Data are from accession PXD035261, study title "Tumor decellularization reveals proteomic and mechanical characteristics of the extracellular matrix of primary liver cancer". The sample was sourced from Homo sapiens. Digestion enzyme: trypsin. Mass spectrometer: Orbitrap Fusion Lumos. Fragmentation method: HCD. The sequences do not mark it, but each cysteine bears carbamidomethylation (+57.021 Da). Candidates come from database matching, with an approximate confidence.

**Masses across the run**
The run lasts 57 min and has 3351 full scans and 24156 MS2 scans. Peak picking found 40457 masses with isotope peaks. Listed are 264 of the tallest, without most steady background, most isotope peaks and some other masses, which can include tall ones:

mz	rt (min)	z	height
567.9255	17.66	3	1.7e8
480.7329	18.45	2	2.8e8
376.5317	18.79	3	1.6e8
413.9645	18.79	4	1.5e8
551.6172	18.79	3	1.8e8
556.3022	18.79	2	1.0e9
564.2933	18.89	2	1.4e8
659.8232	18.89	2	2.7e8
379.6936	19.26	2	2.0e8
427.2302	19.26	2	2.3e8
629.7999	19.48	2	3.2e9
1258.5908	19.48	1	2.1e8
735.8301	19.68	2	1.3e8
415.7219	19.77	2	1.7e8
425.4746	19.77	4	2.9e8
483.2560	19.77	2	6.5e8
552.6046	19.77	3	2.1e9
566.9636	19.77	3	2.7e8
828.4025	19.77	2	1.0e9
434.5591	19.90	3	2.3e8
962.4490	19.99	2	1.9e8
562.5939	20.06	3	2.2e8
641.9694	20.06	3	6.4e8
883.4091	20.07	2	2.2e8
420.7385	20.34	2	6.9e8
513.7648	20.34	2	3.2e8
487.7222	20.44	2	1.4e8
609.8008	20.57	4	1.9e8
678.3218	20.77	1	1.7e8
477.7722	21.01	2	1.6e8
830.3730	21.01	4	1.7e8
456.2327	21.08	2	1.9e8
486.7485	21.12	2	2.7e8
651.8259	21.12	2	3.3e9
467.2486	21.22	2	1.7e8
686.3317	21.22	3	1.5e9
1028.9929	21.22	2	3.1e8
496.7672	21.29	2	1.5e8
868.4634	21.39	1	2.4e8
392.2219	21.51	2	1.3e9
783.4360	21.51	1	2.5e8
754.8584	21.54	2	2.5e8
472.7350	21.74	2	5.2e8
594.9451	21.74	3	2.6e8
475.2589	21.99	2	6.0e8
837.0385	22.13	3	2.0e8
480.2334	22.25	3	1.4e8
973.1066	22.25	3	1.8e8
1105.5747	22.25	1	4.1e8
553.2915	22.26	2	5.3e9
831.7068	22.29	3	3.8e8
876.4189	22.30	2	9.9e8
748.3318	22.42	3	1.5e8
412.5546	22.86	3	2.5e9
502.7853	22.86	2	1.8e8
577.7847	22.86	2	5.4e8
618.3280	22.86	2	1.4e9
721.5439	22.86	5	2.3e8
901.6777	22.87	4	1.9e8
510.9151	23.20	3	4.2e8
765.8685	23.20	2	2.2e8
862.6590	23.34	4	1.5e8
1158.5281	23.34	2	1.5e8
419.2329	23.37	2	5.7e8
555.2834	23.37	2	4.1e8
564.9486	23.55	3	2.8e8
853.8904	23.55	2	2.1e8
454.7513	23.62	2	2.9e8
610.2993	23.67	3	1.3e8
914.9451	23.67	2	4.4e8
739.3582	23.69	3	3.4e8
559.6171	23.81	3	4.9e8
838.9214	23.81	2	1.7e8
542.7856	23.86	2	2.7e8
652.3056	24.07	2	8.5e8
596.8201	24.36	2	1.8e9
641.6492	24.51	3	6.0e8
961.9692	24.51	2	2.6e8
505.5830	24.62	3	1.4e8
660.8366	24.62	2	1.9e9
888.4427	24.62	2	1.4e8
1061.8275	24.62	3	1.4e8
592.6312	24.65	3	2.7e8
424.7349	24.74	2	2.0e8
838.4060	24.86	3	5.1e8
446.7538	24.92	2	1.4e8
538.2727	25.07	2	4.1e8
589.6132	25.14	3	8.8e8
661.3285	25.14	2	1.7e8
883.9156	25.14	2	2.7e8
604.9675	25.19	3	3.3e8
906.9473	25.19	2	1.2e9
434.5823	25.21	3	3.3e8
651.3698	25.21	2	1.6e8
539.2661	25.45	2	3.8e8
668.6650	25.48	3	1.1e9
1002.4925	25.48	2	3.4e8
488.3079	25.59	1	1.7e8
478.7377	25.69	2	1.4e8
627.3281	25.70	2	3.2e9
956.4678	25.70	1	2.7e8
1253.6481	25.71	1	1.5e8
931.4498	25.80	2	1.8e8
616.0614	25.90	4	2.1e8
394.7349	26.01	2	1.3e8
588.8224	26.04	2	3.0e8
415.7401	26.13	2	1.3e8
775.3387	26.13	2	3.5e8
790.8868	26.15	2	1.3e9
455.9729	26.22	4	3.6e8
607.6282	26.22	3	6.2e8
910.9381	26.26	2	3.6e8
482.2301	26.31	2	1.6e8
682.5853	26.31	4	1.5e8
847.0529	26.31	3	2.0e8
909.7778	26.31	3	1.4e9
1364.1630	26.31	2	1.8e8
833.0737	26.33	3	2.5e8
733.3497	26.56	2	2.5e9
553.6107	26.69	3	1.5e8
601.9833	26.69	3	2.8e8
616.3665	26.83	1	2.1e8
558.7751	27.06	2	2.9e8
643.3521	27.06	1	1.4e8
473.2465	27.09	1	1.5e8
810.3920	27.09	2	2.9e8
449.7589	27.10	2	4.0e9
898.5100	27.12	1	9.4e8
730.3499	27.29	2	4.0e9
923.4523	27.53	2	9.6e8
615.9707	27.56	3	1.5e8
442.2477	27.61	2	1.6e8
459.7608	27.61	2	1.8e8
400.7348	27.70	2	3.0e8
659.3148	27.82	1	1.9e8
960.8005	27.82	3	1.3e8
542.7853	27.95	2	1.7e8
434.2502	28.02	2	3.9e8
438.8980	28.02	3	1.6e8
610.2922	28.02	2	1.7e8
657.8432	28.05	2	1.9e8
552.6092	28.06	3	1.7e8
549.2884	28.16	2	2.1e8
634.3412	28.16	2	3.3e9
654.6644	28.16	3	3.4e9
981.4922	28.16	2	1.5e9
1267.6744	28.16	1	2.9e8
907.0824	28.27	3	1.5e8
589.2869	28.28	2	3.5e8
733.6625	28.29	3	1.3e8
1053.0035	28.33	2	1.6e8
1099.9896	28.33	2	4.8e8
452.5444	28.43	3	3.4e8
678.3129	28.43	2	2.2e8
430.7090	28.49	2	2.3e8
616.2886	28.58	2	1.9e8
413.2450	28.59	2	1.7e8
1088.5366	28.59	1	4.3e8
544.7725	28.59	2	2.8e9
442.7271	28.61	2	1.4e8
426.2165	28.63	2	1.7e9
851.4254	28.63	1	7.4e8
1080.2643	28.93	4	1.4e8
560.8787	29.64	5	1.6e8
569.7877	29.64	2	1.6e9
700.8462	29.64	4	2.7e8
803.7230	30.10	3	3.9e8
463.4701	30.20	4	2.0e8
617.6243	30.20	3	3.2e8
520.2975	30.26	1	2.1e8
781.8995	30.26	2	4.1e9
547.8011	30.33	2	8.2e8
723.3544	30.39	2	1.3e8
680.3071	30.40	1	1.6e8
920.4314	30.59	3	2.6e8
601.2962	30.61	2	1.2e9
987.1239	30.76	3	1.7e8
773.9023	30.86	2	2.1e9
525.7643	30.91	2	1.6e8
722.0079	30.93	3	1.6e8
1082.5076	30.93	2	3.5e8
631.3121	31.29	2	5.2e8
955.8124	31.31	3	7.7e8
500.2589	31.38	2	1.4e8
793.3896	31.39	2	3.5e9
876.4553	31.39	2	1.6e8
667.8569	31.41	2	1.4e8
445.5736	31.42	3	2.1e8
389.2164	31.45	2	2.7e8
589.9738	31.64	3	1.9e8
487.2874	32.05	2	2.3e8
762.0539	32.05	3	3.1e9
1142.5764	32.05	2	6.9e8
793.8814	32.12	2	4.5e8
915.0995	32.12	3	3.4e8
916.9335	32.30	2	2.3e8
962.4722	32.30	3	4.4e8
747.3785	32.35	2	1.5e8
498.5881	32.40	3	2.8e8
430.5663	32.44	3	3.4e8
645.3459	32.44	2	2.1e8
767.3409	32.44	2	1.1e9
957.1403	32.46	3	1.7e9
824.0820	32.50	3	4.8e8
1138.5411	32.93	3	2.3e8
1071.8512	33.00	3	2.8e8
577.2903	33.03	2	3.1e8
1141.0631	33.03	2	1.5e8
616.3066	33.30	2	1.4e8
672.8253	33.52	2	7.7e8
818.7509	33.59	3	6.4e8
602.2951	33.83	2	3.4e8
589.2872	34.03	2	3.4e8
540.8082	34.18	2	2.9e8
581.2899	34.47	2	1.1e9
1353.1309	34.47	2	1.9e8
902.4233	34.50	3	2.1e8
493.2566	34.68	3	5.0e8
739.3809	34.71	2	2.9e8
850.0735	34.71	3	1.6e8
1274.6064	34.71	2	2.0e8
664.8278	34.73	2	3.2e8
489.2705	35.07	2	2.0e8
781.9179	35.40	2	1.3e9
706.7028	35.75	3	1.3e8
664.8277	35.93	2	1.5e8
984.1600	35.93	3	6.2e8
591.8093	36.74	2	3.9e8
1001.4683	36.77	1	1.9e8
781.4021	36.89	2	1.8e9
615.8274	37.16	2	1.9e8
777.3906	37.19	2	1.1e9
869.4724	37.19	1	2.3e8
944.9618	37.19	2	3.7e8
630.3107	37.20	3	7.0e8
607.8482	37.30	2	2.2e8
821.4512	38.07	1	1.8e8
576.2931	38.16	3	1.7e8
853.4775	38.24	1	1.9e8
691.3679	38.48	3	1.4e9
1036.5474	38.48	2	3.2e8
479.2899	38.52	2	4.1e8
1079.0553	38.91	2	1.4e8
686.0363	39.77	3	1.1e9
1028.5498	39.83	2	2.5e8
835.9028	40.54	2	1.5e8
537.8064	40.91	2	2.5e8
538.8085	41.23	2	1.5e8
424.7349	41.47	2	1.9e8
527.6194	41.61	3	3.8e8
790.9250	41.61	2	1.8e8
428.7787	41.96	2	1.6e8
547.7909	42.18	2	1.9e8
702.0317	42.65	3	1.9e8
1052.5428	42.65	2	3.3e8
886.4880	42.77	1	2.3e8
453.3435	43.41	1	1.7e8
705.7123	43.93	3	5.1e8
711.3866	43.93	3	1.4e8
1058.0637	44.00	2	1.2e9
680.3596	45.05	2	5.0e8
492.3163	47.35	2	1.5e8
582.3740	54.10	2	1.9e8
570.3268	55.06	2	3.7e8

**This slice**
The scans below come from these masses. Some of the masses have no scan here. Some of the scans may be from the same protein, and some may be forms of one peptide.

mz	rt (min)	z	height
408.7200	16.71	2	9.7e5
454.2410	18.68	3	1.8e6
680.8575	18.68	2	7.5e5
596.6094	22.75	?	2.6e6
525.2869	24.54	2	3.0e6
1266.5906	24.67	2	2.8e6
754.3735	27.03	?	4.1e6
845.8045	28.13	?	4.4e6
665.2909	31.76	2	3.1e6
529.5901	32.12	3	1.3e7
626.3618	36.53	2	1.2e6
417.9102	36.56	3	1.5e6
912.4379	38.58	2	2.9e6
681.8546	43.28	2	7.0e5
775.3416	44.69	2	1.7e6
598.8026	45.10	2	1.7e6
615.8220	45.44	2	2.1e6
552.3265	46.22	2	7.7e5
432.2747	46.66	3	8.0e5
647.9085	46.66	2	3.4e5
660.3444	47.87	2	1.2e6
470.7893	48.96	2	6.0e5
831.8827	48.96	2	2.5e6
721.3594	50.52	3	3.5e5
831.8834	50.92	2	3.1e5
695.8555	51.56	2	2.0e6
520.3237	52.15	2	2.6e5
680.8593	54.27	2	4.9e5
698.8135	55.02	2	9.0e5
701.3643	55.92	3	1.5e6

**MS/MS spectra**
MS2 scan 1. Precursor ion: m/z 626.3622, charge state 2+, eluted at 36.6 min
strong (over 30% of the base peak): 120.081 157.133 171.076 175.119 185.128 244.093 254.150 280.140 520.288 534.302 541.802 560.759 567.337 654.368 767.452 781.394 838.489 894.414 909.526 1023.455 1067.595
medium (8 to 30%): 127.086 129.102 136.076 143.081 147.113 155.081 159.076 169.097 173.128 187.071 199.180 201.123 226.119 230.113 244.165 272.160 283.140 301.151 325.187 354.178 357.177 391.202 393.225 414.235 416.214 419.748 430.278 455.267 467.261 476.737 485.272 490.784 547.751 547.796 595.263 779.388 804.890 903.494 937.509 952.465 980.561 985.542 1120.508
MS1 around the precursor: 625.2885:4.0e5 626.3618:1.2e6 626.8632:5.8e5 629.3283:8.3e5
Call: ALSAAAISHAIAR [99%]
Source protein: Protein Wnt-11 (WNT11, O96014)
Fragment ions: {"175.119": "y1", "430.278": "y4", "567.337": "y5", "654.368": "y6", "767.452": "y7", "838.489": "y8", "419.748": "y8 2+", "909.526": "y9", "455.267": "y9 2+", "980.561": "y10", "490.784": "y10 2+", "1067.595": "y11", "534.302": "y11 2+", "185.128": "b2", "272.160": "b3", "414.235": "b5", "485.272": "b6", "254.150": "b3-H2O", "325.187": "b4-H2O", "467.261": "b6-H2O", "157.133": "a2", "244.165": "a3", "143.081": "AA internal", "159.076": "SA internal", "173.128": "LS-CO internal", "201.123": "LS internal", "230.113": "SAA internal", "301.151": "SAAA internal", "393.225": "HAIA internal"}

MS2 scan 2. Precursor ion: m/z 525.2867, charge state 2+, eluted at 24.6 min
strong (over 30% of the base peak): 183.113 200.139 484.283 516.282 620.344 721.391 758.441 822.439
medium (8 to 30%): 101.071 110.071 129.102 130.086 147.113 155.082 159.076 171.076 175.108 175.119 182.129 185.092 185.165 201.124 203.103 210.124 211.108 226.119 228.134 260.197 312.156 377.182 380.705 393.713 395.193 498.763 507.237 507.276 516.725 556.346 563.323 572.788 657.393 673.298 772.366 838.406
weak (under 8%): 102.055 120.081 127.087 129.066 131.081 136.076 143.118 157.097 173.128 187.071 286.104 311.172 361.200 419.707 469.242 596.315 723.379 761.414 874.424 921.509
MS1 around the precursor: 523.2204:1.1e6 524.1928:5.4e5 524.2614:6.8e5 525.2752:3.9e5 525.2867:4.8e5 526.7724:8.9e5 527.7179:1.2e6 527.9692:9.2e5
Call: QVTTGGM[Oxidation]VLK [99%]
Source protein: Complement C1q subcomponent subunit B (C1QB, P02746)
Fragment ions: {"147.113": "y1", "260.197": "y2", "563.323": "y5", "620.344": "y6", "721.391": "y7", "361.200": "y7 2+", "822.439": "y8", "921.509": "y9", "228.134": "b2", "129.102": "y1-H2O", "130.086": "y1-NH3", "556.346": "y6-CH4SO", "657.393": "y7-CH4SO", "758.441": "y8-CH4SO", "210.124": "b2-H2O", "211.108": "b2-NH3", "311.172": "b3-H2O", "312.156": "b3-NH3", "469.242": "b5-H2O", "673.298": "b7-H2O", "772.366": "b8-H2O", "101.071": "a1", "200.139": "a2", "516.282": "p-H2O 2+", "131.081": "TG-CO internal", "159.076": "TG internal", "173.128": "VT-CO internal", "175.108": "TT-CO internal", "183.113": "VT-H2O internal", "185.092": "TT-H2O internal", "201.124": "VT internal", "203.103": "TT internal"}

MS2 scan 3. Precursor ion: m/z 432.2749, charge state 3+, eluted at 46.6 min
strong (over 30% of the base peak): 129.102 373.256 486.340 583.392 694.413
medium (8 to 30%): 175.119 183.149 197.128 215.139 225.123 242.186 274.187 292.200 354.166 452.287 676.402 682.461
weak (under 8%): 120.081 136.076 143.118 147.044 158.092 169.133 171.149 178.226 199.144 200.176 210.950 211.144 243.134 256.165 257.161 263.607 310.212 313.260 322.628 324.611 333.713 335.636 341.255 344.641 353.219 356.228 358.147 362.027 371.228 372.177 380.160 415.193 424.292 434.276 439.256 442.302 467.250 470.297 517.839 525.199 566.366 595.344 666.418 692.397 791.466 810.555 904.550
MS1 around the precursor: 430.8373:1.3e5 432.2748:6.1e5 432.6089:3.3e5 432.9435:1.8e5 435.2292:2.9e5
Call: ELELKVPLVVR [99%]
Source protein: Succinate--CoA ligase [GDP-forming] subunit beta, mitochondrial (SUCLG2, Q96I99)
Fragment ions: {"175.119": "y1", "274.187": "y2", "373.256": "y3", "486.340": "y4", "583.392": "y5", "292.200": "y5 2+", "682.461": "y6", "810.555": "y7", "243.134": "b2", "372.177": "b3", "158.092": "y1-NH3", "257.161": "y2-NH3", "356.228": "y3-NH3", "566.366": "y5-NH3", "517.839": "y9-H2O 2+", "225.123": "b2-H2O", "354.166": "b3-H2O", "467.250": "b4-H2O", "595.344": "b5-H2O", "694.413": "b6-H2O", "791.466": "b7-H2O", "904.550": "b8-H2O", "215.139": "a2", "169.133": "VP-CO internal", "171.149": "VV-CO internal", "183.149": "PL-CO internal", "197.128": "VP internal", "199.144": "VV internal", "211.144": "PL internal", "242.186": "LK internal", "310.212": "VPL internal", "341.255": "LKV internal", "353.219": "ELK-H2O internal", "371.228": "ELK internal", "470.297": "ELKV internal"}

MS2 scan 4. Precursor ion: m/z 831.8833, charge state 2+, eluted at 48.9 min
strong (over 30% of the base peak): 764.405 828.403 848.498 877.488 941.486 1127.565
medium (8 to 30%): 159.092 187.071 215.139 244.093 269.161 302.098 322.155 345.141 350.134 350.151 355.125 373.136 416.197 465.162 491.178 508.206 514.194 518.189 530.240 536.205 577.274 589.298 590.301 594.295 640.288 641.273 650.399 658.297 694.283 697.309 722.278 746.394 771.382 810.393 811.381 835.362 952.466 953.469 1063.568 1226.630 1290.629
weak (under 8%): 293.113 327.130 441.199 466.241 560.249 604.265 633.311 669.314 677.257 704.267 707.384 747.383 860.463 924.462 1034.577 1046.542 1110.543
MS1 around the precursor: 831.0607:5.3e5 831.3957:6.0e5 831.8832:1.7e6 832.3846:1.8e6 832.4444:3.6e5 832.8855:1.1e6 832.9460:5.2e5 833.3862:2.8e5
Call: ADGEYWLGLQNM[Oxidation]HL [99%]
Source protein: Microfibril-associated glycoprotein 4 (MFAP4, P55083)
Fragment ions: {"269.161": "y2", "416.197": "y3", "530.240": "y4", "658.297": "y5", "771.382": "y6", "828.403": "y7", "941.486": "y8", "1127.565": "y9", "1290.629": "y10", "187.071": "b2", "244.093": "b3", "373.136": "b4", "722.278": "b6", "835.362": "b7", "466.241": "y4-CH4SO", "641.273": "y5-NH3", "707.384": "y6-CH4SO", "764.405": "y7-CH4SO", "811.381": "y7-NH3", "877.488": "y8-CH4SO", "924.462": "y8-NH3", "1063.568": "y9-CH4SO", "1110.543": "y9-NH3", "1226.630": "y10-CH4SO", "355.125": "b4-H2O", "518.189": "b5-H2O", "704.267": "b6-H2O", "345.141": "a4", "694.283": "a6", "293.113": "EY internal", "302.098": "DGE internal", "322.155": "YW-CO internal", "350.134": "GEY internal", "350.151": "YW internal", "465.162": "DGEY internal", "159.092": "W immonium"}

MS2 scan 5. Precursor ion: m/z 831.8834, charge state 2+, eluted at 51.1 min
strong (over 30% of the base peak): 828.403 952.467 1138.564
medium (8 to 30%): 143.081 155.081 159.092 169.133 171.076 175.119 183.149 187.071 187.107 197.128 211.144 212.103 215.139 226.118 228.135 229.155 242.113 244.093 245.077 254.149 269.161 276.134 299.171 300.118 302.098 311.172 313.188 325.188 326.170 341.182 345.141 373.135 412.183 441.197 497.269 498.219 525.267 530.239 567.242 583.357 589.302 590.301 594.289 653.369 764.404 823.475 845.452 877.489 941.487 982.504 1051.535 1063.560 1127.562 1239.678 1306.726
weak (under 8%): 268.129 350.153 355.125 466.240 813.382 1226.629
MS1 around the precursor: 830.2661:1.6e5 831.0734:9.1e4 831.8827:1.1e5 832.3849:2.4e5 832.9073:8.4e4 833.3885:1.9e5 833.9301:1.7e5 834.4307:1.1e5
The same precursor as scan 4, but 2 min later. Shared peaks include that scan's b2, b3, b4, y2, y4, y7, y8 and y9.
Call: ADGEYWLGLQNM[Oxidation]HL [99%]
Source protein: Microfibril-associated glycoprotein 4 (MFAP4, P55083)
Fragment ions: {"269.161": "y2", "530.239": "y4", "828.403": "y7", "941.487": "y8", "1127.562": "y9", "187.071": "b2", "244.093": "b3", "373.135": "b4", "466.240": "y4-CH4SO", "764.404": "y7-CH4SO", "877.489": "y8-CH4SO", "1226.629": "y10-CH4SO", "355.125": "b4-H2O", "345.141": "a4", "159.092": "W immonium"}

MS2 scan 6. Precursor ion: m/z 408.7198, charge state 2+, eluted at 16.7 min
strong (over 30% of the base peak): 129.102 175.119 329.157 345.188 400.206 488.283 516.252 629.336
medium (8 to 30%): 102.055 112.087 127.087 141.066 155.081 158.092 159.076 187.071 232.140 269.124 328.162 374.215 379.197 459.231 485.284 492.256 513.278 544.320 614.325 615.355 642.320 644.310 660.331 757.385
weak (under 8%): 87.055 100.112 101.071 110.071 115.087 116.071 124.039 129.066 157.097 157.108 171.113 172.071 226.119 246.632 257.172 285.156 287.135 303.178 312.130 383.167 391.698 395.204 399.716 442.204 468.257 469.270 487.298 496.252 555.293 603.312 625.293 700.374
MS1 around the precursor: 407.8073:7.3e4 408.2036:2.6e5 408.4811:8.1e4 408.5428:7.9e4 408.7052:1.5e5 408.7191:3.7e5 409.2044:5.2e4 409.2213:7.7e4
Call: RGDALER [99%]
Source protein: Microfibril-associated glycoprotein 4 (MFAP4, P55083)
Fragment ions: {"175.119": "y1", "488.283": "y4", "603.312": "y5", "660.331": "y6", "329.157": "b3", "513.278": "b5", "642.320": "b6", "157.108": "y1-H2O", "158.092": "y1-NH3", "287.135": "y2-NH3", "312.130": "b3-NH3", "383.167": "b4-NH3", "496.252": "b5-NH3", "625.293": "b6-NH3", "485.284": "a5", "614.325": "a6", "399.716": "p-H2O 2+", "400.206": "p-NH3 2+", "102.055": "E immonium", "112.087": "R-NH3 immonium"}

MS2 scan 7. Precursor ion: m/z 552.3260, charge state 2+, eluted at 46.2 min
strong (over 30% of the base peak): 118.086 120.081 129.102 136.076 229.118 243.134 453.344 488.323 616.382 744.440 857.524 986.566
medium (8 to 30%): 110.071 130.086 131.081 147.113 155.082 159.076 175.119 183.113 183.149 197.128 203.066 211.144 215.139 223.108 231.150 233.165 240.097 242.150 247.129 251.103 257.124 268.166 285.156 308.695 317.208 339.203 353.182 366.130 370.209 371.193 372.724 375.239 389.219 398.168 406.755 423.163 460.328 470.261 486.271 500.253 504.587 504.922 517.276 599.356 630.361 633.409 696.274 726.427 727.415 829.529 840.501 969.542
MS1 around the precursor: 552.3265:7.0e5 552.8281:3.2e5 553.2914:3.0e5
Call: KVFLQQLEV [99%]
Source protein: Betaine--homocysteine S-methyltransferase 1 (BHMT, Q93088)
Fragment ions: {"118.086": "y1", "247.129": "y2", "375.239": "b3", "488.323": "b4", "616.382": "b5", "308.695": "b5 2+", "744.440": "b6", "372.724": "b6 2+", "857.524": "b7", "986.566": "b8", "229.118": "y2-H2O", "470.261": "y4-H2O", "211.144": "b2-NH3", "599.356": "b5-NH3", "726.427": "b6-H2O", "727.415": "b6-NH3", "840.501": "b7-NH3", "969.542": "b8-NH3", "460.328": "a4", "829.529": "a7", "215.139": "LE-CO internal", "242.150": "LQ internal", "243.134": "LE internal", "257.124": "QQ internal", "353.182": "QLE-H2O internal", "370.209": "LQQ internal", "371.193": "QLE internal", "389.219": "FLQ internal", "517.276": "FLQQ internal", "120.081": "F immonium"}

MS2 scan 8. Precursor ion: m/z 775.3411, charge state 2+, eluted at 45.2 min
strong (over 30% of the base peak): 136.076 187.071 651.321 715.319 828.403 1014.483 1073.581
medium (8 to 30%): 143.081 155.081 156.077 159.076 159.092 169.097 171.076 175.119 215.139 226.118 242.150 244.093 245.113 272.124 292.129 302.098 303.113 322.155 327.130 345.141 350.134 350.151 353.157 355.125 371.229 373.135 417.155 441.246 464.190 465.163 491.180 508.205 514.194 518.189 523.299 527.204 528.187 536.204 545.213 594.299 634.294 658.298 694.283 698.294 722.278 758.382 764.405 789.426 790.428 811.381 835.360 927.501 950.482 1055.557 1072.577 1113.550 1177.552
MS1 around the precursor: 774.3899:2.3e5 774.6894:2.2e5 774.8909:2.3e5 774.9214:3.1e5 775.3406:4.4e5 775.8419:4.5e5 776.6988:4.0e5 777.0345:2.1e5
Relative to scan 4, this peptide measures about 113.08 Da lighter. Shared peaks include that scan's b2, b3, b4, b6 and b7. Moved by the same mass: that scan's y2 to 156.077 (y1 here), y3 to 303.113 (y2 here), y4 to 417.155 (y3 here), y5 to 545.213 (y4 here), y6 to 658.298 (y5 here).
Call: ADGEYWLGLQNM[Oxidation]H [99%]
Source protein: Microfibril-associated glycoprotein 4 (MFAP4, P55083)
Fragment ions: {"156.077": "y1", "303.113": "y2", "417.155": "y3", "545.213": "y4", "658.298": "y5", "715.319": "y6", "828.403": "y7", "1014.483": "y8", "1177.552": "y9", "187.071": "b2", "244.093": "b3", "373.135": "b4", "536.204": "b5", "722.278": "b6", "835.360": "b7", "353.157": "y3-CH4SO", "527.204": "y4-H2O", "528.187": "y4-NH3", "594.299": "y5-CH4SO", "651.321": "y6-CH4SO", "698.294": "y6-NH3", "764.405": "y7-CH4SO", "811.381": "y7-NH3", "950.482": "y8-CH4SO", "1113.550": "y9-CH4SO", "355.125": "b4-H2O", "518.189": "b5-H2O", "159.076": "a2", "345.141": "a4", "508.205": "a5", "694.283": "a6", "242.150": "LQ internal", "302.098": "DGE internal", "322.155": "YW-CO internal", "350.134": "GEY internal", "350.151": "YW internal", "465.163": "DGEY internal", "136.076": "Y immonium", "159.092": "W immonium"}

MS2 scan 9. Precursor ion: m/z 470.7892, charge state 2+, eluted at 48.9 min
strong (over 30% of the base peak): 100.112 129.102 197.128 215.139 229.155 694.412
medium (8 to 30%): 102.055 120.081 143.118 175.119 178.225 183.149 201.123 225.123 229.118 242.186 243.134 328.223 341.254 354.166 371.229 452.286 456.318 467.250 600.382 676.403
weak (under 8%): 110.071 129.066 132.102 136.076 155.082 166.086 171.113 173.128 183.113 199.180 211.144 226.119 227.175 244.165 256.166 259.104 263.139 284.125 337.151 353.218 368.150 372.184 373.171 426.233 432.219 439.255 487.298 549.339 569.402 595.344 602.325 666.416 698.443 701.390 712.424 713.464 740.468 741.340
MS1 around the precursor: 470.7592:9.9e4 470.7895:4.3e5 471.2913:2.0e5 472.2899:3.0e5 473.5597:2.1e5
Compared with scan 3, this peptide measures about 354.24 Da lighter. Recurring here: scan 3's b2. Moved by the same mass: scan 3's y4 to 132.102 (y1 here), y5 to 229.155 (y2 here), y6 to 328.223 (y3 here), y7 to 456.318 (y4 here).
Call: ELELKVPL [99%]
Source protein: Succinate--CoA ligase [GDP-forming] subunit beta, mitochondrial (SUCLG2, Q96I99)
Fragment ions: {"132.102": "y1", "229.155": "y2", "328.223": "y3", "456.318": "y4", "569.402": "y5", "698.443": "y6", "243.134": "b2", "712.424": "b6", "211.144": "y2-H2O", "225.123": "b2-H2O", "354.166": "b3-H2O", "467.250": "b4-H2O", "595.344": "b5-H2O", "694.412": "b6-H2O", "102.055": "a1", "215.139": "a2", "197.128": "VP internal", "242.186": "LK internal", "341.254": "LKV internal", "353.218": "ELK-H2O internal", "371.229": "ELK internal"}

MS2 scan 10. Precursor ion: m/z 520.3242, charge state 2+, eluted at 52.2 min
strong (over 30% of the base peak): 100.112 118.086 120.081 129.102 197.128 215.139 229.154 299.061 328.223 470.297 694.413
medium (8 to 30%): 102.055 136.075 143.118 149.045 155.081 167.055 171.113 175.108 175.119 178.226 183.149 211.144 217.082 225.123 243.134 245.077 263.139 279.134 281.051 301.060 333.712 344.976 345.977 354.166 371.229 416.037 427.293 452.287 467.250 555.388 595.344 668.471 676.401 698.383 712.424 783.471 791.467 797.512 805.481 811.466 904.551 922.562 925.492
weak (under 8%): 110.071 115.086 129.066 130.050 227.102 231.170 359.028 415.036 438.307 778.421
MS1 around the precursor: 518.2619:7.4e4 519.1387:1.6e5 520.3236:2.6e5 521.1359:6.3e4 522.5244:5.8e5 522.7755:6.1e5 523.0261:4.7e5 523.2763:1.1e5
Compared with scan 9, the neutral mass is about 99.07 Da heavier. The peaks in common include scan 9's b2 and b6. Shifted by that mass: that scan's y1 to 231.170 (y2 here), y2 to 328.223 (y3 here), y3 to 427.293 (y4 here), y4 to 555.388 (y5 here), y5 to 668.471 (y6 here).
Call: ELELKVPLV [99%]
Source protein: Succinate--CoA ligase [GDP-forming] subunit beta, mitochondrial (SUCLG2, Q96I99)
Fragment ions: {"118.086": "y1", "231.170": "y2", "328.223": "y3", "427.293": "y4", "555.388": "y5", "668.471": "y6", "797.512": "y7", "243.134": "b2", "712.424": "b6", "922.562": "b8", "225.123": "b2-H2O", "354.166": "b3-H2O", "467.250": "b4-H2O", "595.344": "b5-H2O", "694.413": "b6-H2O", "791.467": "b7-H2O", "904.551": "b8-H2O", "102.055": "a1", "215.139": "a2", "371.229": "ELK internal", "438.307": "LKVP internal", "470.297": "ELKV internal"}

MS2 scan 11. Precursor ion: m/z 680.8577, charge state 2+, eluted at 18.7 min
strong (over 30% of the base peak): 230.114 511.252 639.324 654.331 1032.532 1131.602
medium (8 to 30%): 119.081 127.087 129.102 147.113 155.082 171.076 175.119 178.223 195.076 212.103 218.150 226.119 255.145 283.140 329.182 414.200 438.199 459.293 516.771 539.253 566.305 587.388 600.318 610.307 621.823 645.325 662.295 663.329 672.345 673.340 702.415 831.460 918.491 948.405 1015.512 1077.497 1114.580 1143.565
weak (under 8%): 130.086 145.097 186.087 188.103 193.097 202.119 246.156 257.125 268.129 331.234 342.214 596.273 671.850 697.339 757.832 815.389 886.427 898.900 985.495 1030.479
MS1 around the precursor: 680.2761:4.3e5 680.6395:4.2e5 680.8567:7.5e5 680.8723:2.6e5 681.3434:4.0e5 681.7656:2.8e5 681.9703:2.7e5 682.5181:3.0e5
Call: TQVNSEDKGALAK [99%]
Source protein: Large ribosomal subunit protein eL8 (RPL7A, P62424)
Fragment ions: {"147.113": "y1", "218.150": "y2", "331.234": "y3", "459.293": "y5", "587.388": "y6", "702.415": "y7", "831.460": "y8", "918.491": "y9", "1032.532": "y10", "516.771": "y10 2+", "1131.602": "y11", "566.305": "y11 2+", "230.114": "b2", "329.182": "b3", "1030.479": "b10", "1143.565": "b11", "129.102": "y1-H2O", "130.086": "y1-NH3", "1015.512": "y10-NH3", "1114.580": "y11-NH3", "621.823": "y12-NH3 2+", "212.103": "b2-H2O", "202.119": "a2", "671.850": "p-H2O 2+", "672.345": "p-NH3 2+"}

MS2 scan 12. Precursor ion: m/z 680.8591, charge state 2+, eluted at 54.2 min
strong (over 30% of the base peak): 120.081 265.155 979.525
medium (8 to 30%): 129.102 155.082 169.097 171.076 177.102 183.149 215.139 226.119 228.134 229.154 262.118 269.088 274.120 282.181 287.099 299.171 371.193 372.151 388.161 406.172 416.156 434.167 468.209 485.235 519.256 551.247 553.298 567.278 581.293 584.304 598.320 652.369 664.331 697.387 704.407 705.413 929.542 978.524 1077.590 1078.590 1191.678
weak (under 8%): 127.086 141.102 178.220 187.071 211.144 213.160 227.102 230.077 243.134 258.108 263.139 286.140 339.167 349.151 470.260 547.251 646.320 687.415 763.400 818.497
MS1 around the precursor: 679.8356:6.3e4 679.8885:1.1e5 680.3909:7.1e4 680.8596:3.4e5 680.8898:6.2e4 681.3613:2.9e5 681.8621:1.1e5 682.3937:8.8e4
Call: LNAGEIVIGDGGFV [99%]
Source protein: Betaine--homocysteine S-methyltransferase 1 (BHMT, Q93088)
Fragment ions: {"265.155": "y2", "551.247": "y6", "664.331": "y7", "763.400": "y8", "228.134": "b2", "299.171": "b3", "485.235": "b5", "598.320": "b6", "697.387": "b7", "646.320": "y7-H2O", "339.167": "b4-NH3", "468.209": "b5-NH3", "581.293": "b6-NH3", "230.077": "GDG internal", "258.108": "AGE internal", "262.118": "GGF internal", "286.140": "IGD internal", "287.099": "GDGG internal", "371.193": "AGEI internal", "372.151": "NAGE internal", "120.081": "F immonium"}

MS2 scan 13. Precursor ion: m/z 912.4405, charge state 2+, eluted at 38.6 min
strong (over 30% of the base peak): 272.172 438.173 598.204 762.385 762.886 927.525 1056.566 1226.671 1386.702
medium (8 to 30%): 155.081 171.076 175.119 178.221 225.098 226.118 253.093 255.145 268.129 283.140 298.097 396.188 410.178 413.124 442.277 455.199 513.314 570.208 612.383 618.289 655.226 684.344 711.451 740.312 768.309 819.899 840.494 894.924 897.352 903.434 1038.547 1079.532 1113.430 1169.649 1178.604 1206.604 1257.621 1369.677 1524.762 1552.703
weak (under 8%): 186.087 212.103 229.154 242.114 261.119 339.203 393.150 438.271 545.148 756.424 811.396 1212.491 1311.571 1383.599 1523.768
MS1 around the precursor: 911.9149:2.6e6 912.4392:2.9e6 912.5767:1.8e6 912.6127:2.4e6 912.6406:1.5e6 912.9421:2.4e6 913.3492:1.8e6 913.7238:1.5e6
Call: GQDHCGIESEVVAGIPR [99%]
Source protein: Cathepsin B (CTSB, P07858)
Fragment ions: {"175.119": "y1", "272.172": "y2", "442.277": "y4", "513.314": "y5", "612.383": "y6", "711.451": "y7", "840.494": "y8", "927.525": "y9", "1056.566": "y10", "1169.649": "y11", "1226.671": "y12", "1386.702": "y13", "1523.768": "y14", "762.385": "y14 2+", "819.899": "y15 2+", "186.087": "b2", "438.173": "b4", "598.204": "b5", "655.226": "b6", "768.309": "b7", "897.352": "b8", "1113.430": "b10", "1212.491": "b11", "1311.571": "b12", "1552.703": "b15", "255.145": "y2-NH3", "1369.677": "y13-NH3", "410.178": "a4", "570.208": "a5", "740.312": "a7", "903.434": "p-H2O 2+", "225.098": "DH-CO internal", "253.093": "DH internal", "298.097": "HC internal", "339.203": "AGIP internal", "413.124": "DHC internal", "762.886": "y14 2+ isotope", "1524.762": "y14 isotope"}

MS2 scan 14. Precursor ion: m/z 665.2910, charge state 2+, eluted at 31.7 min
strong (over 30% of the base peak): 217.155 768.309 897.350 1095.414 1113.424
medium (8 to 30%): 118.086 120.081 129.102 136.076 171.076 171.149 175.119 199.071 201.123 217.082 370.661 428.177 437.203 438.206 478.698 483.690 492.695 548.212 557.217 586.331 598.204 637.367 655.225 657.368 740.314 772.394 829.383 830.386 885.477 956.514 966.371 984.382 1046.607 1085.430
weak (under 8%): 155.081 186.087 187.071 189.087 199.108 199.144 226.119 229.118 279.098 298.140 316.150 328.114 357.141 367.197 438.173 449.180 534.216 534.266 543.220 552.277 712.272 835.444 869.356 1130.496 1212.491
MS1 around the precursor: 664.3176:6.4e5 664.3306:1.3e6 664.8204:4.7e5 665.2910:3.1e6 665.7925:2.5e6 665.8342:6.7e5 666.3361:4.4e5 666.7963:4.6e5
Compared with scan 13, this peptide measures about 494.30 Da lighter. Shared peaks include that scan's b2, b4, b5, b6, b7, b8, b10 and b11. Shifted by that mass: that scan's y6 to 118.086 (y1 here), y7 to 217.155 (y2 here).
Call: GQDHCGIESEVV [99%]
Source protein: Cathepsin B (CTSB, P07858)
Fragment ions: {"118.086": "y1", "217.155": "y2", "186.087": "b2", "438.173": "b4", "598.204": "b5", "655.225": "b6", "328.114": "b6 2+", "768.309": "b7", "897.350": "b8", "449.180": "b8 2+", "984.382": "b9", "492.695": "b9 2+", "1113.424": "b10", "557.217": "b10 2+", "1212.491": "b11", "199.144": "y2-H2O", "966.371": "b9-H2O", "483.690": "b9-H2O 2+", "1095.414": "b10-H2O", "548.212": "b10-H2O 2+", "740.314": "a7", "869.356": "a8", "1085.430": "a10", "189.087": "ES-CO internal", "199.071": "ES-H2O internal", "201.123": "EV-CO internal", "217.082": "ES internal", "229.118": "EV internal", "298.140": "SEV-H2O internal", "316.150": "SEV internal"}

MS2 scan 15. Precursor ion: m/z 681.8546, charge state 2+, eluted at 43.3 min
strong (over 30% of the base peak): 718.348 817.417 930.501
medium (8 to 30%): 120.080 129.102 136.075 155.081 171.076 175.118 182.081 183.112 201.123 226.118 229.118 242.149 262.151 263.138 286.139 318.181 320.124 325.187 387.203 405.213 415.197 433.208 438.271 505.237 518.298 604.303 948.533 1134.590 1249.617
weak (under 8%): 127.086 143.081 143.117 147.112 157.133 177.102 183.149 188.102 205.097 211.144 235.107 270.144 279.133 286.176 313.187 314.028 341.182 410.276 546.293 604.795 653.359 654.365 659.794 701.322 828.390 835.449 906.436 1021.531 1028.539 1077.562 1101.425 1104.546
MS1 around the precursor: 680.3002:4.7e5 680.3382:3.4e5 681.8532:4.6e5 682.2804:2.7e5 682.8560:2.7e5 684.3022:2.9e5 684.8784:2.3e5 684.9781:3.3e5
Call: LDGFLVNVNESR [99%]
Source protein: Protein transport protein Sec24C (SEC24C, P53992)
Fragment ions: {"175.118": "y1", "262.151": "y2", "505.237": "y4", "604.303": "y5", "718.348": "y6", "817.417": "y7", "930.501": "y8", "1077.562": "y9", "1134.590": "y10", "1249.617": "y11", "229.118": "b2", "286.139": "b3", "433.208": "b4", "546.293": "b5", "701.322": "y6-NH3", "415.197": "b4-H2O", "201.123": "a2", "405.213": "a4", "518.298": "a5", "177.102": "GF-CO internal", "205.097": "GF internal", "313.187": "VNV internal", "318.181": "GFL internal", "320.124": "DGF internal", "120.080": "F immonium"}

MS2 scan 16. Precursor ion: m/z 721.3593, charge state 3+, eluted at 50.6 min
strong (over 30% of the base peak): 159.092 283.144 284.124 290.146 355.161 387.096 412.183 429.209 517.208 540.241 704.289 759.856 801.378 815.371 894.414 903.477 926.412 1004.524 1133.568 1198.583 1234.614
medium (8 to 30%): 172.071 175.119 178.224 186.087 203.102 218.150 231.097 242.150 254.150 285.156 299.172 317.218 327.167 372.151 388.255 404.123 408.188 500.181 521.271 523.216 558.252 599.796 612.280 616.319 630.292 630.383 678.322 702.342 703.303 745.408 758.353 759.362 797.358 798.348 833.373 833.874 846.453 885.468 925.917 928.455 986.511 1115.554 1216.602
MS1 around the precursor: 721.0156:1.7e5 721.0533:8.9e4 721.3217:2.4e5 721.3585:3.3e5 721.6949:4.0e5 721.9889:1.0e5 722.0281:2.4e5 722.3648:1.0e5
Call: QDCIIQGLTETGTDLEAVAK [99%]
Source protein: eIF5-mimic protein 2 (BZW1, Q7L1Q6)
Fragment ions: {"218.150": "y2", "317.218": "y3", "388.255": "y4", "630.383": "y6", "745.408": "y7", "846.453": "y8", "903.477": "y9", "1004.524": "y10", "1133.568": "y11", "1234.614": "y12", "404.123": "b3", "517.208": "b4", "630.292": "b5", "758.353": "b6", "815.371": "b7", "928.455": "b8", "885.468": "y9-H2O", "986.511": "y10-H2O", "1115.554": "y11-H2O", "1216.602": "y12-H2O", "387.096": "b3-NH3", "500.181": "b4-NH3", "612.280": "b5-H2O", "797.358": "b7-H2O", "798.348": "b7-NH3", "242.150": "AVA internal", "299.172": "IQG internal"}

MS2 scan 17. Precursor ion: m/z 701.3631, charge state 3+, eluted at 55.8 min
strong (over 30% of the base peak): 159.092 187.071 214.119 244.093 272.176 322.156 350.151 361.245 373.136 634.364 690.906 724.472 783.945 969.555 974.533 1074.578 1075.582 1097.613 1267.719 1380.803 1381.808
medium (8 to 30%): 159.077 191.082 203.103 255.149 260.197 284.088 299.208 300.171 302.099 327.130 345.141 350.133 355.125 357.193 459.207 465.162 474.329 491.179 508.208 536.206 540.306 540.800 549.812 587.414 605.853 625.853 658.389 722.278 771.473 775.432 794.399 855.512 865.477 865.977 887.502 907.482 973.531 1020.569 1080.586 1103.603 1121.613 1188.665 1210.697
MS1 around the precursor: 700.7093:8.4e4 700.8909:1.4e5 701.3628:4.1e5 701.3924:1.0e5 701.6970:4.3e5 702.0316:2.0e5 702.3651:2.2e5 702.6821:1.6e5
Against scan 5, the neutral mass is about 439.32 Da heavier. Shared peaks include that scan's b2, b3 and b4. Moved by the same mass: scan 5's y4 to 969.555 (y8 here), y7 to 1267.719 (y11 here), y8 to 1380.803 (y12 here).
Call: ADGEYWLGLQNMHLLTLK [99%]
Source protein: Microfibril-associated glycoprotein 4 (MFAP4, P55083)
Fragment ions: {"260.197": "y2", "361.245": "y3", "474.329": "y4", "587.414": "y5", "724.472": "y6", "855.512": "y7", "969.555": "y8", "1097.613": "y9", "1210.697": "y10", "605.853": "y10 2+", "1267.719": "y11", "634.364": "y11 2+", "1380.803": "y12", "690.906": "y12 2+", "783.945": "y13 2+", "865.477": "y14 2+", "187.071": "b2", "244.093": "b3", "373.136": "b4", "722.278": "b6", "1080.586": "y9-NH3", "540.306": "y9-H2O 2+", "540.800": "y9-NH3 2+", "625.853": "y11-NH3 2+", "775.432": "y13-NH3 2+", "355.125": "b4-H2O", "159.077": "a2", "345.141": "a4", "272.176": "WL-CO internal", "284.088": "DGE-H2O internal", "300.171": "WL internal", "302.099": "DGE internal", "322.156": "YW-CO internal", "350.133": "GEY internal", "350.151": "YW internal", "357.193": "WLG internal", "465.162": "DGEY internal", "159.092": "W immonium", "865.977": "y14 2+ isotope", "1381.808": "y12 isotope"}

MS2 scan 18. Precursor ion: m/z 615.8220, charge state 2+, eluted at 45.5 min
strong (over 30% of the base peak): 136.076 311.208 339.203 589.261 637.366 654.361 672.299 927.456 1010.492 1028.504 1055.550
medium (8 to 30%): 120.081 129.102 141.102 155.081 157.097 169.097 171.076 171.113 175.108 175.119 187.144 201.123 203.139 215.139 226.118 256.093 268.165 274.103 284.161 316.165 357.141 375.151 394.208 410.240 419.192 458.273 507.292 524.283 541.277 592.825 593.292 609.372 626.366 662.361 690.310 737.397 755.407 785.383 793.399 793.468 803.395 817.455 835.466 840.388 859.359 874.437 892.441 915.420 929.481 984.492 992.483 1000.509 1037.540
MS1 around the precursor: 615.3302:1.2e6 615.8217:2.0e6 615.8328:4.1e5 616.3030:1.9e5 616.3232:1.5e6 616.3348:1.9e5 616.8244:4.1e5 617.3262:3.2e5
Call: IGPAPAFTGDTIA [99%]
Source protein: Fibulin-2 (FBLN2, P98095)
Fragment ions: {"203.139": "y2", "892.441": "y9", "171.113": "b2", "268.165": "b3", "339.203": "b4", "507.292": "b6", "654.361": "b7", "755.407": "b8", "927.456": "b10", "1028.504": "b11", "874.437": "y9-H2O", "737.397": "b8-H2O", "1010.492": "b11-H2O", "311.208": "a4", "626.366": "a7", "1000.509": "a11", "226.118": "GPA internal", "256.093": "TGD-H2O internal", "274.103": "TGD internal", "316.165": "PAF internal", "375.151": "TGDT internal", "589.261": "PAFTGD internal", "120.081": "F immonium"}

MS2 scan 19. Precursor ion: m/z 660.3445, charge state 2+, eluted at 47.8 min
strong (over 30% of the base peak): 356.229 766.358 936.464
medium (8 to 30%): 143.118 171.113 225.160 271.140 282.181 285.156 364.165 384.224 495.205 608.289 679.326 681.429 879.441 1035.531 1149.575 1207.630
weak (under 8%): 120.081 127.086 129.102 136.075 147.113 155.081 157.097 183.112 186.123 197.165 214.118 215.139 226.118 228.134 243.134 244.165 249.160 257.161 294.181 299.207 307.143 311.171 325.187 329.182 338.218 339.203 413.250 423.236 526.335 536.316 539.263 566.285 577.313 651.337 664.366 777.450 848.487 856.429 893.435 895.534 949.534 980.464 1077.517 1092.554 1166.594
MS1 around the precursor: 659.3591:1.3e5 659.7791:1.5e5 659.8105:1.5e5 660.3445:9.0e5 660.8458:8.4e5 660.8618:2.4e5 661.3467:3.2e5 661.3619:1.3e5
Call: GLGGVGLSAIMGCK [99%]
Source protein: Alcohol dehydrogenase 1A (ADH1A, P07327)
Fragment ions: {"147.113": "y1", "307.143": "y2", "364.165": "y3", "495.205": "y4", "608.289": "y5", "679.326": "y6", "766.358": "y7", "879.441": "y8", "936.464": "y9", "1035.531": "y10", "1092.554": "y11", "1149.575": "y12", "171.113": "b2", "228.134": "b3", "285.156": "b4", "384.224": "b5", "129.102": "y1-H2O", "566.285": "y12-H2O 2+", "423.236": "b6-H2O", "536.316": "b7-H2O", "143.118": "a2", "257.161": "a4", "356.229": "a5", "651.337": "p-H2O 2+", "157.097": "GV internal", "214.118": "GGV internal", "271.140": "GGVG internal", "329.182": "GLSA internal"}

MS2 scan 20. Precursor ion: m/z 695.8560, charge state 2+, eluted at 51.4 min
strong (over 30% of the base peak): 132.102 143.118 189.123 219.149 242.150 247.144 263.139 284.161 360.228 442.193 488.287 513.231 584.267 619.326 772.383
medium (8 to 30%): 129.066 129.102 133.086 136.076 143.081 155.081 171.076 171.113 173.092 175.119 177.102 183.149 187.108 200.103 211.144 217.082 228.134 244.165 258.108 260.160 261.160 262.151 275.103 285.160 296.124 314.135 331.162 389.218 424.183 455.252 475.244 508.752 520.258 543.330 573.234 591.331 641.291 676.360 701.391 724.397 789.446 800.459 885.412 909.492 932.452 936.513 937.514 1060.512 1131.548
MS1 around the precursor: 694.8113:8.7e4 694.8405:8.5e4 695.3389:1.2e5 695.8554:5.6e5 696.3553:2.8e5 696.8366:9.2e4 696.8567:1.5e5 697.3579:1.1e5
Call: VFLQMPSEQAAGL [99%]
Source protein: Collagen alpha-1(VIII) chain (COL8A1, P27658)
Fragment ions: {"132.102": "y1", "189.123": "y2", "260.160": "y3", "772.383": "y8", "247.144": "b2", "360.228": "b3", "488.287": "b4", "619.326": "b5", "932.452": "b8", "1060.512": "b9", "1131.548": "b10", "171.113": "y2-H2O", "242.150": "y3-H2O", "885.412": "y9-H2O", "219.149": "a2", "591.331": "a5", "200.103": "AAG internal", "296.124": "PSE-H2O internal", "314.135": "PSE internal", "389.218": "FLQ internal", "442.193": "PSEQ internal", "513.231": "PSEQA internal", "520.258": "FLQM internal", "584.267": "PSEQAA internal"}

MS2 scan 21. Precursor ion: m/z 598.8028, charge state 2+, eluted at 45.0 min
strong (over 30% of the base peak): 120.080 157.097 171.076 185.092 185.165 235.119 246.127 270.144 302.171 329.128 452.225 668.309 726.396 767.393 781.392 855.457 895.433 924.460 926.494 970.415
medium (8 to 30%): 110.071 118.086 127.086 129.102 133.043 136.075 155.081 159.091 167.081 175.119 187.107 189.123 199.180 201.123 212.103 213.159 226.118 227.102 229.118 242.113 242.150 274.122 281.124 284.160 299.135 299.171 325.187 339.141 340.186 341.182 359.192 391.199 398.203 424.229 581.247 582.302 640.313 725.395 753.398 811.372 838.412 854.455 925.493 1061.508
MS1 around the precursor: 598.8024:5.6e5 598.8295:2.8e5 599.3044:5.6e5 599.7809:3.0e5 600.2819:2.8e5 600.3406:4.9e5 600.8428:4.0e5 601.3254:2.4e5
Call: CPAPELLGGPSV [99%]
Source protein: Immunoglobulin gamma-1 heavy chain (P0DOX5) (or a close relative)
Fragment ions: {"118.086": "y1", "302.171": "y3", "359.192": "y4", "329.128": "b3", "668.309": "b6", "781.392": "b7", "838.412": "b8", "895.433": "b9", "187.107": "y2-H2O", "284.160": "y3-H2O", "341.182": "y4-H2O", "398.203": "y5-H2O", "1061.508": "b11-H2O", "133.043": "a1", "640.313": "a6", "753.398": "a7", "212.103": "GGP internal", "242.113": "GPS internal", "299.135": "GGPS internal", "325.187": "LGGP internal", "340.186": "PEL internal"}

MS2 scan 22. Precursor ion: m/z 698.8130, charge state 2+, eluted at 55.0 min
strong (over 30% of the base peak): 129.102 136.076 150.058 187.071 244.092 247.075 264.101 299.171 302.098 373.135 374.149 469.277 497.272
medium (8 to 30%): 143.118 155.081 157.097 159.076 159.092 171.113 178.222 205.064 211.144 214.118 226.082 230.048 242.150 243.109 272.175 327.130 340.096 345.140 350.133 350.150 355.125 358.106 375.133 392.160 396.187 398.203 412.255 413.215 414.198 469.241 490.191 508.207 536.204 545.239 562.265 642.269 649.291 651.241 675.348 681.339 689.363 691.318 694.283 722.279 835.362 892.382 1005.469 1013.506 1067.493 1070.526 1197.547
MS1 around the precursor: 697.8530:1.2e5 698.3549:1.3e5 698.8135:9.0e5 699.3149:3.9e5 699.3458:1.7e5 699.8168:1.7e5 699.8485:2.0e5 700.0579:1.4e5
Relative to scan 17, this peptide measures about 705.46 Da lighter. Recurring here: scan 17's b2, b3, b4 and b6. Shifted by that mass: that scan's y7 to 150.058 (y1 here), y8 to 264.101 (y2 here), y9 to 392.160 (y3 here), y11 to 562.265 (y5 here), y12 to 675.348 (y6 here).
Call: ADGEYWLGLQNM [99%]
Source protein: Microfibril-associated glycoprotein 4 (MFAP4, P55083)
Fragment ions: {"150.058": "y1", "264.101": "y2", "392.160": "y3", "562.265": "y5", "675.348": "y6", "187.071": "b2", "244.092": "b3", "373.135": "b4", "722.279": "b6", "835.362": "b7", "892.382": "b8", "1005.469": "b9", "247.075": "y2-NH3", "374.149": "y3-H2O", "375.133": "y3-NH3", "545.239": "y5-NH3", "226.082": "b3-H2O", "355.125": "b4-H2O", "159.076": "a2", "345.140": "a4", "694.283": "a6", "299.171": "GLQ internal", "302.098": "DGE internal", "350.133": "GEY internal", "412.255": "LGLQ internal", "413.215": "GLQN internal", "136.076": "Y immonium", "159.092": "W immonium"}

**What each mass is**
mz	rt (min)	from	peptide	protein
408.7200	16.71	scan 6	RGDALER	MFAP4
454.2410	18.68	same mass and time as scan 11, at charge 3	TQVNSEDKGALAK	RPL7A
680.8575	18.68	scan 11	TQVNSEDKGALAK	RPL7A
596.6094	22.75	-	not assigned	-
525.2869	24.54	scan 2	QVTTGGM[Oxidation]VLK	C1QB
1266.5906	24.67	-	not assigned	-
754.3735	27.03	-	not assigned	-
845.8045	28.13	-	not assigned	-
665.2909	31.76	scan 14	GQDHCGIESEVV	CTSB
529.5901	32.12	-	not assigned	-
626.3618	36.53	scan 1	ALSAAAISHAIAR	WNT11
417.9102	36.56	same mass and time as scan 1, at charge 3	ALSAAAISHAIAR	WNT11
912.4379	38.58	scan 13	GQDHCGIESEVVAGIPR	CTSB
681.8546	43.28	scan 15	LDGFLVNVNESR	SEC24C
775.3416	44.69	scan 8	ADGEYWLGLQNM[Oxidation]H	MFAP4
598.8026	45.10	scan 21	CPAPELLGGPSV	Immunoglobulin gamma-1 heavy chain (P0DOX5) (or a close relative)
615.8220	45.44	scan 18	IGPAPAFTGDTIA	FBLN2
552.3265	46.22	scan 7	KVFLQQLEV	BHMT
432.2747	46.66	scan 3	ELELKVPLVVR	SUCLG2
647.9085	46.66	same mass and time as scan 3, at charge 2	ELELKVPLVVR	SUCLG2
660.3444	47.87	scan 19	GLGGVGLSAIMGCK	ADH1A
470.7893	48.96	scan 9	ELELKVPL	SUCLG2
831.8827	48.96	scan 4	ADGEYWLGLQNM[Oxidation]HL	MFAP4
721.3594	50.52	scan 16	QDCIIQGLTETGTDLEAVAK	BZW1
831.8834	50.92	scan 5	ADGEYWLGLQNM[Oxidation]HL	MFAP4
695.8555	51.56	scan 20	VFLQMPSEQAAGL	COL8A1
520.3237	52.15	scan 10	ELELKVPLV	SUCLG2
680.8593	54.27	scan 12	LNAGEIVIGDGGFV	BHMT
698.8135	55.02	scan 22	ADGEYWLGLQNM	MFAP4
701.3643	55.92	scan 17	ADGEYWLGLQNMHLLTLK	MFAP4

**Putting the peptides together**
- Scans 3, 9 and 10: 3 peptides of Succinate--CoA ligase [GDP-forming] subunit beta, mitochondrial (SUCLG2, Q96I99). These scans cover residues 382-392 of its 432 residues.
- Scans 4, 5, 6, 8, 17 and 22: 5 peptides of Microfibril-associated glycoprotein 4 (MFAP4, P55083). These scans cover residues 26-32 and 106-123 of its 255 residues.
- Scans 7 and 12: 2 peptides of Betaine--homocysteine S-methyltransferase 1 (BHMT, Q93088). These scans cover residues 17-30 and 139-147 of its 406 residues.
- Scans 13 and 14: 2 peptides of Cathepsin B (CTSB, P07858). These scans cover residues 315-331 of its 339 residues.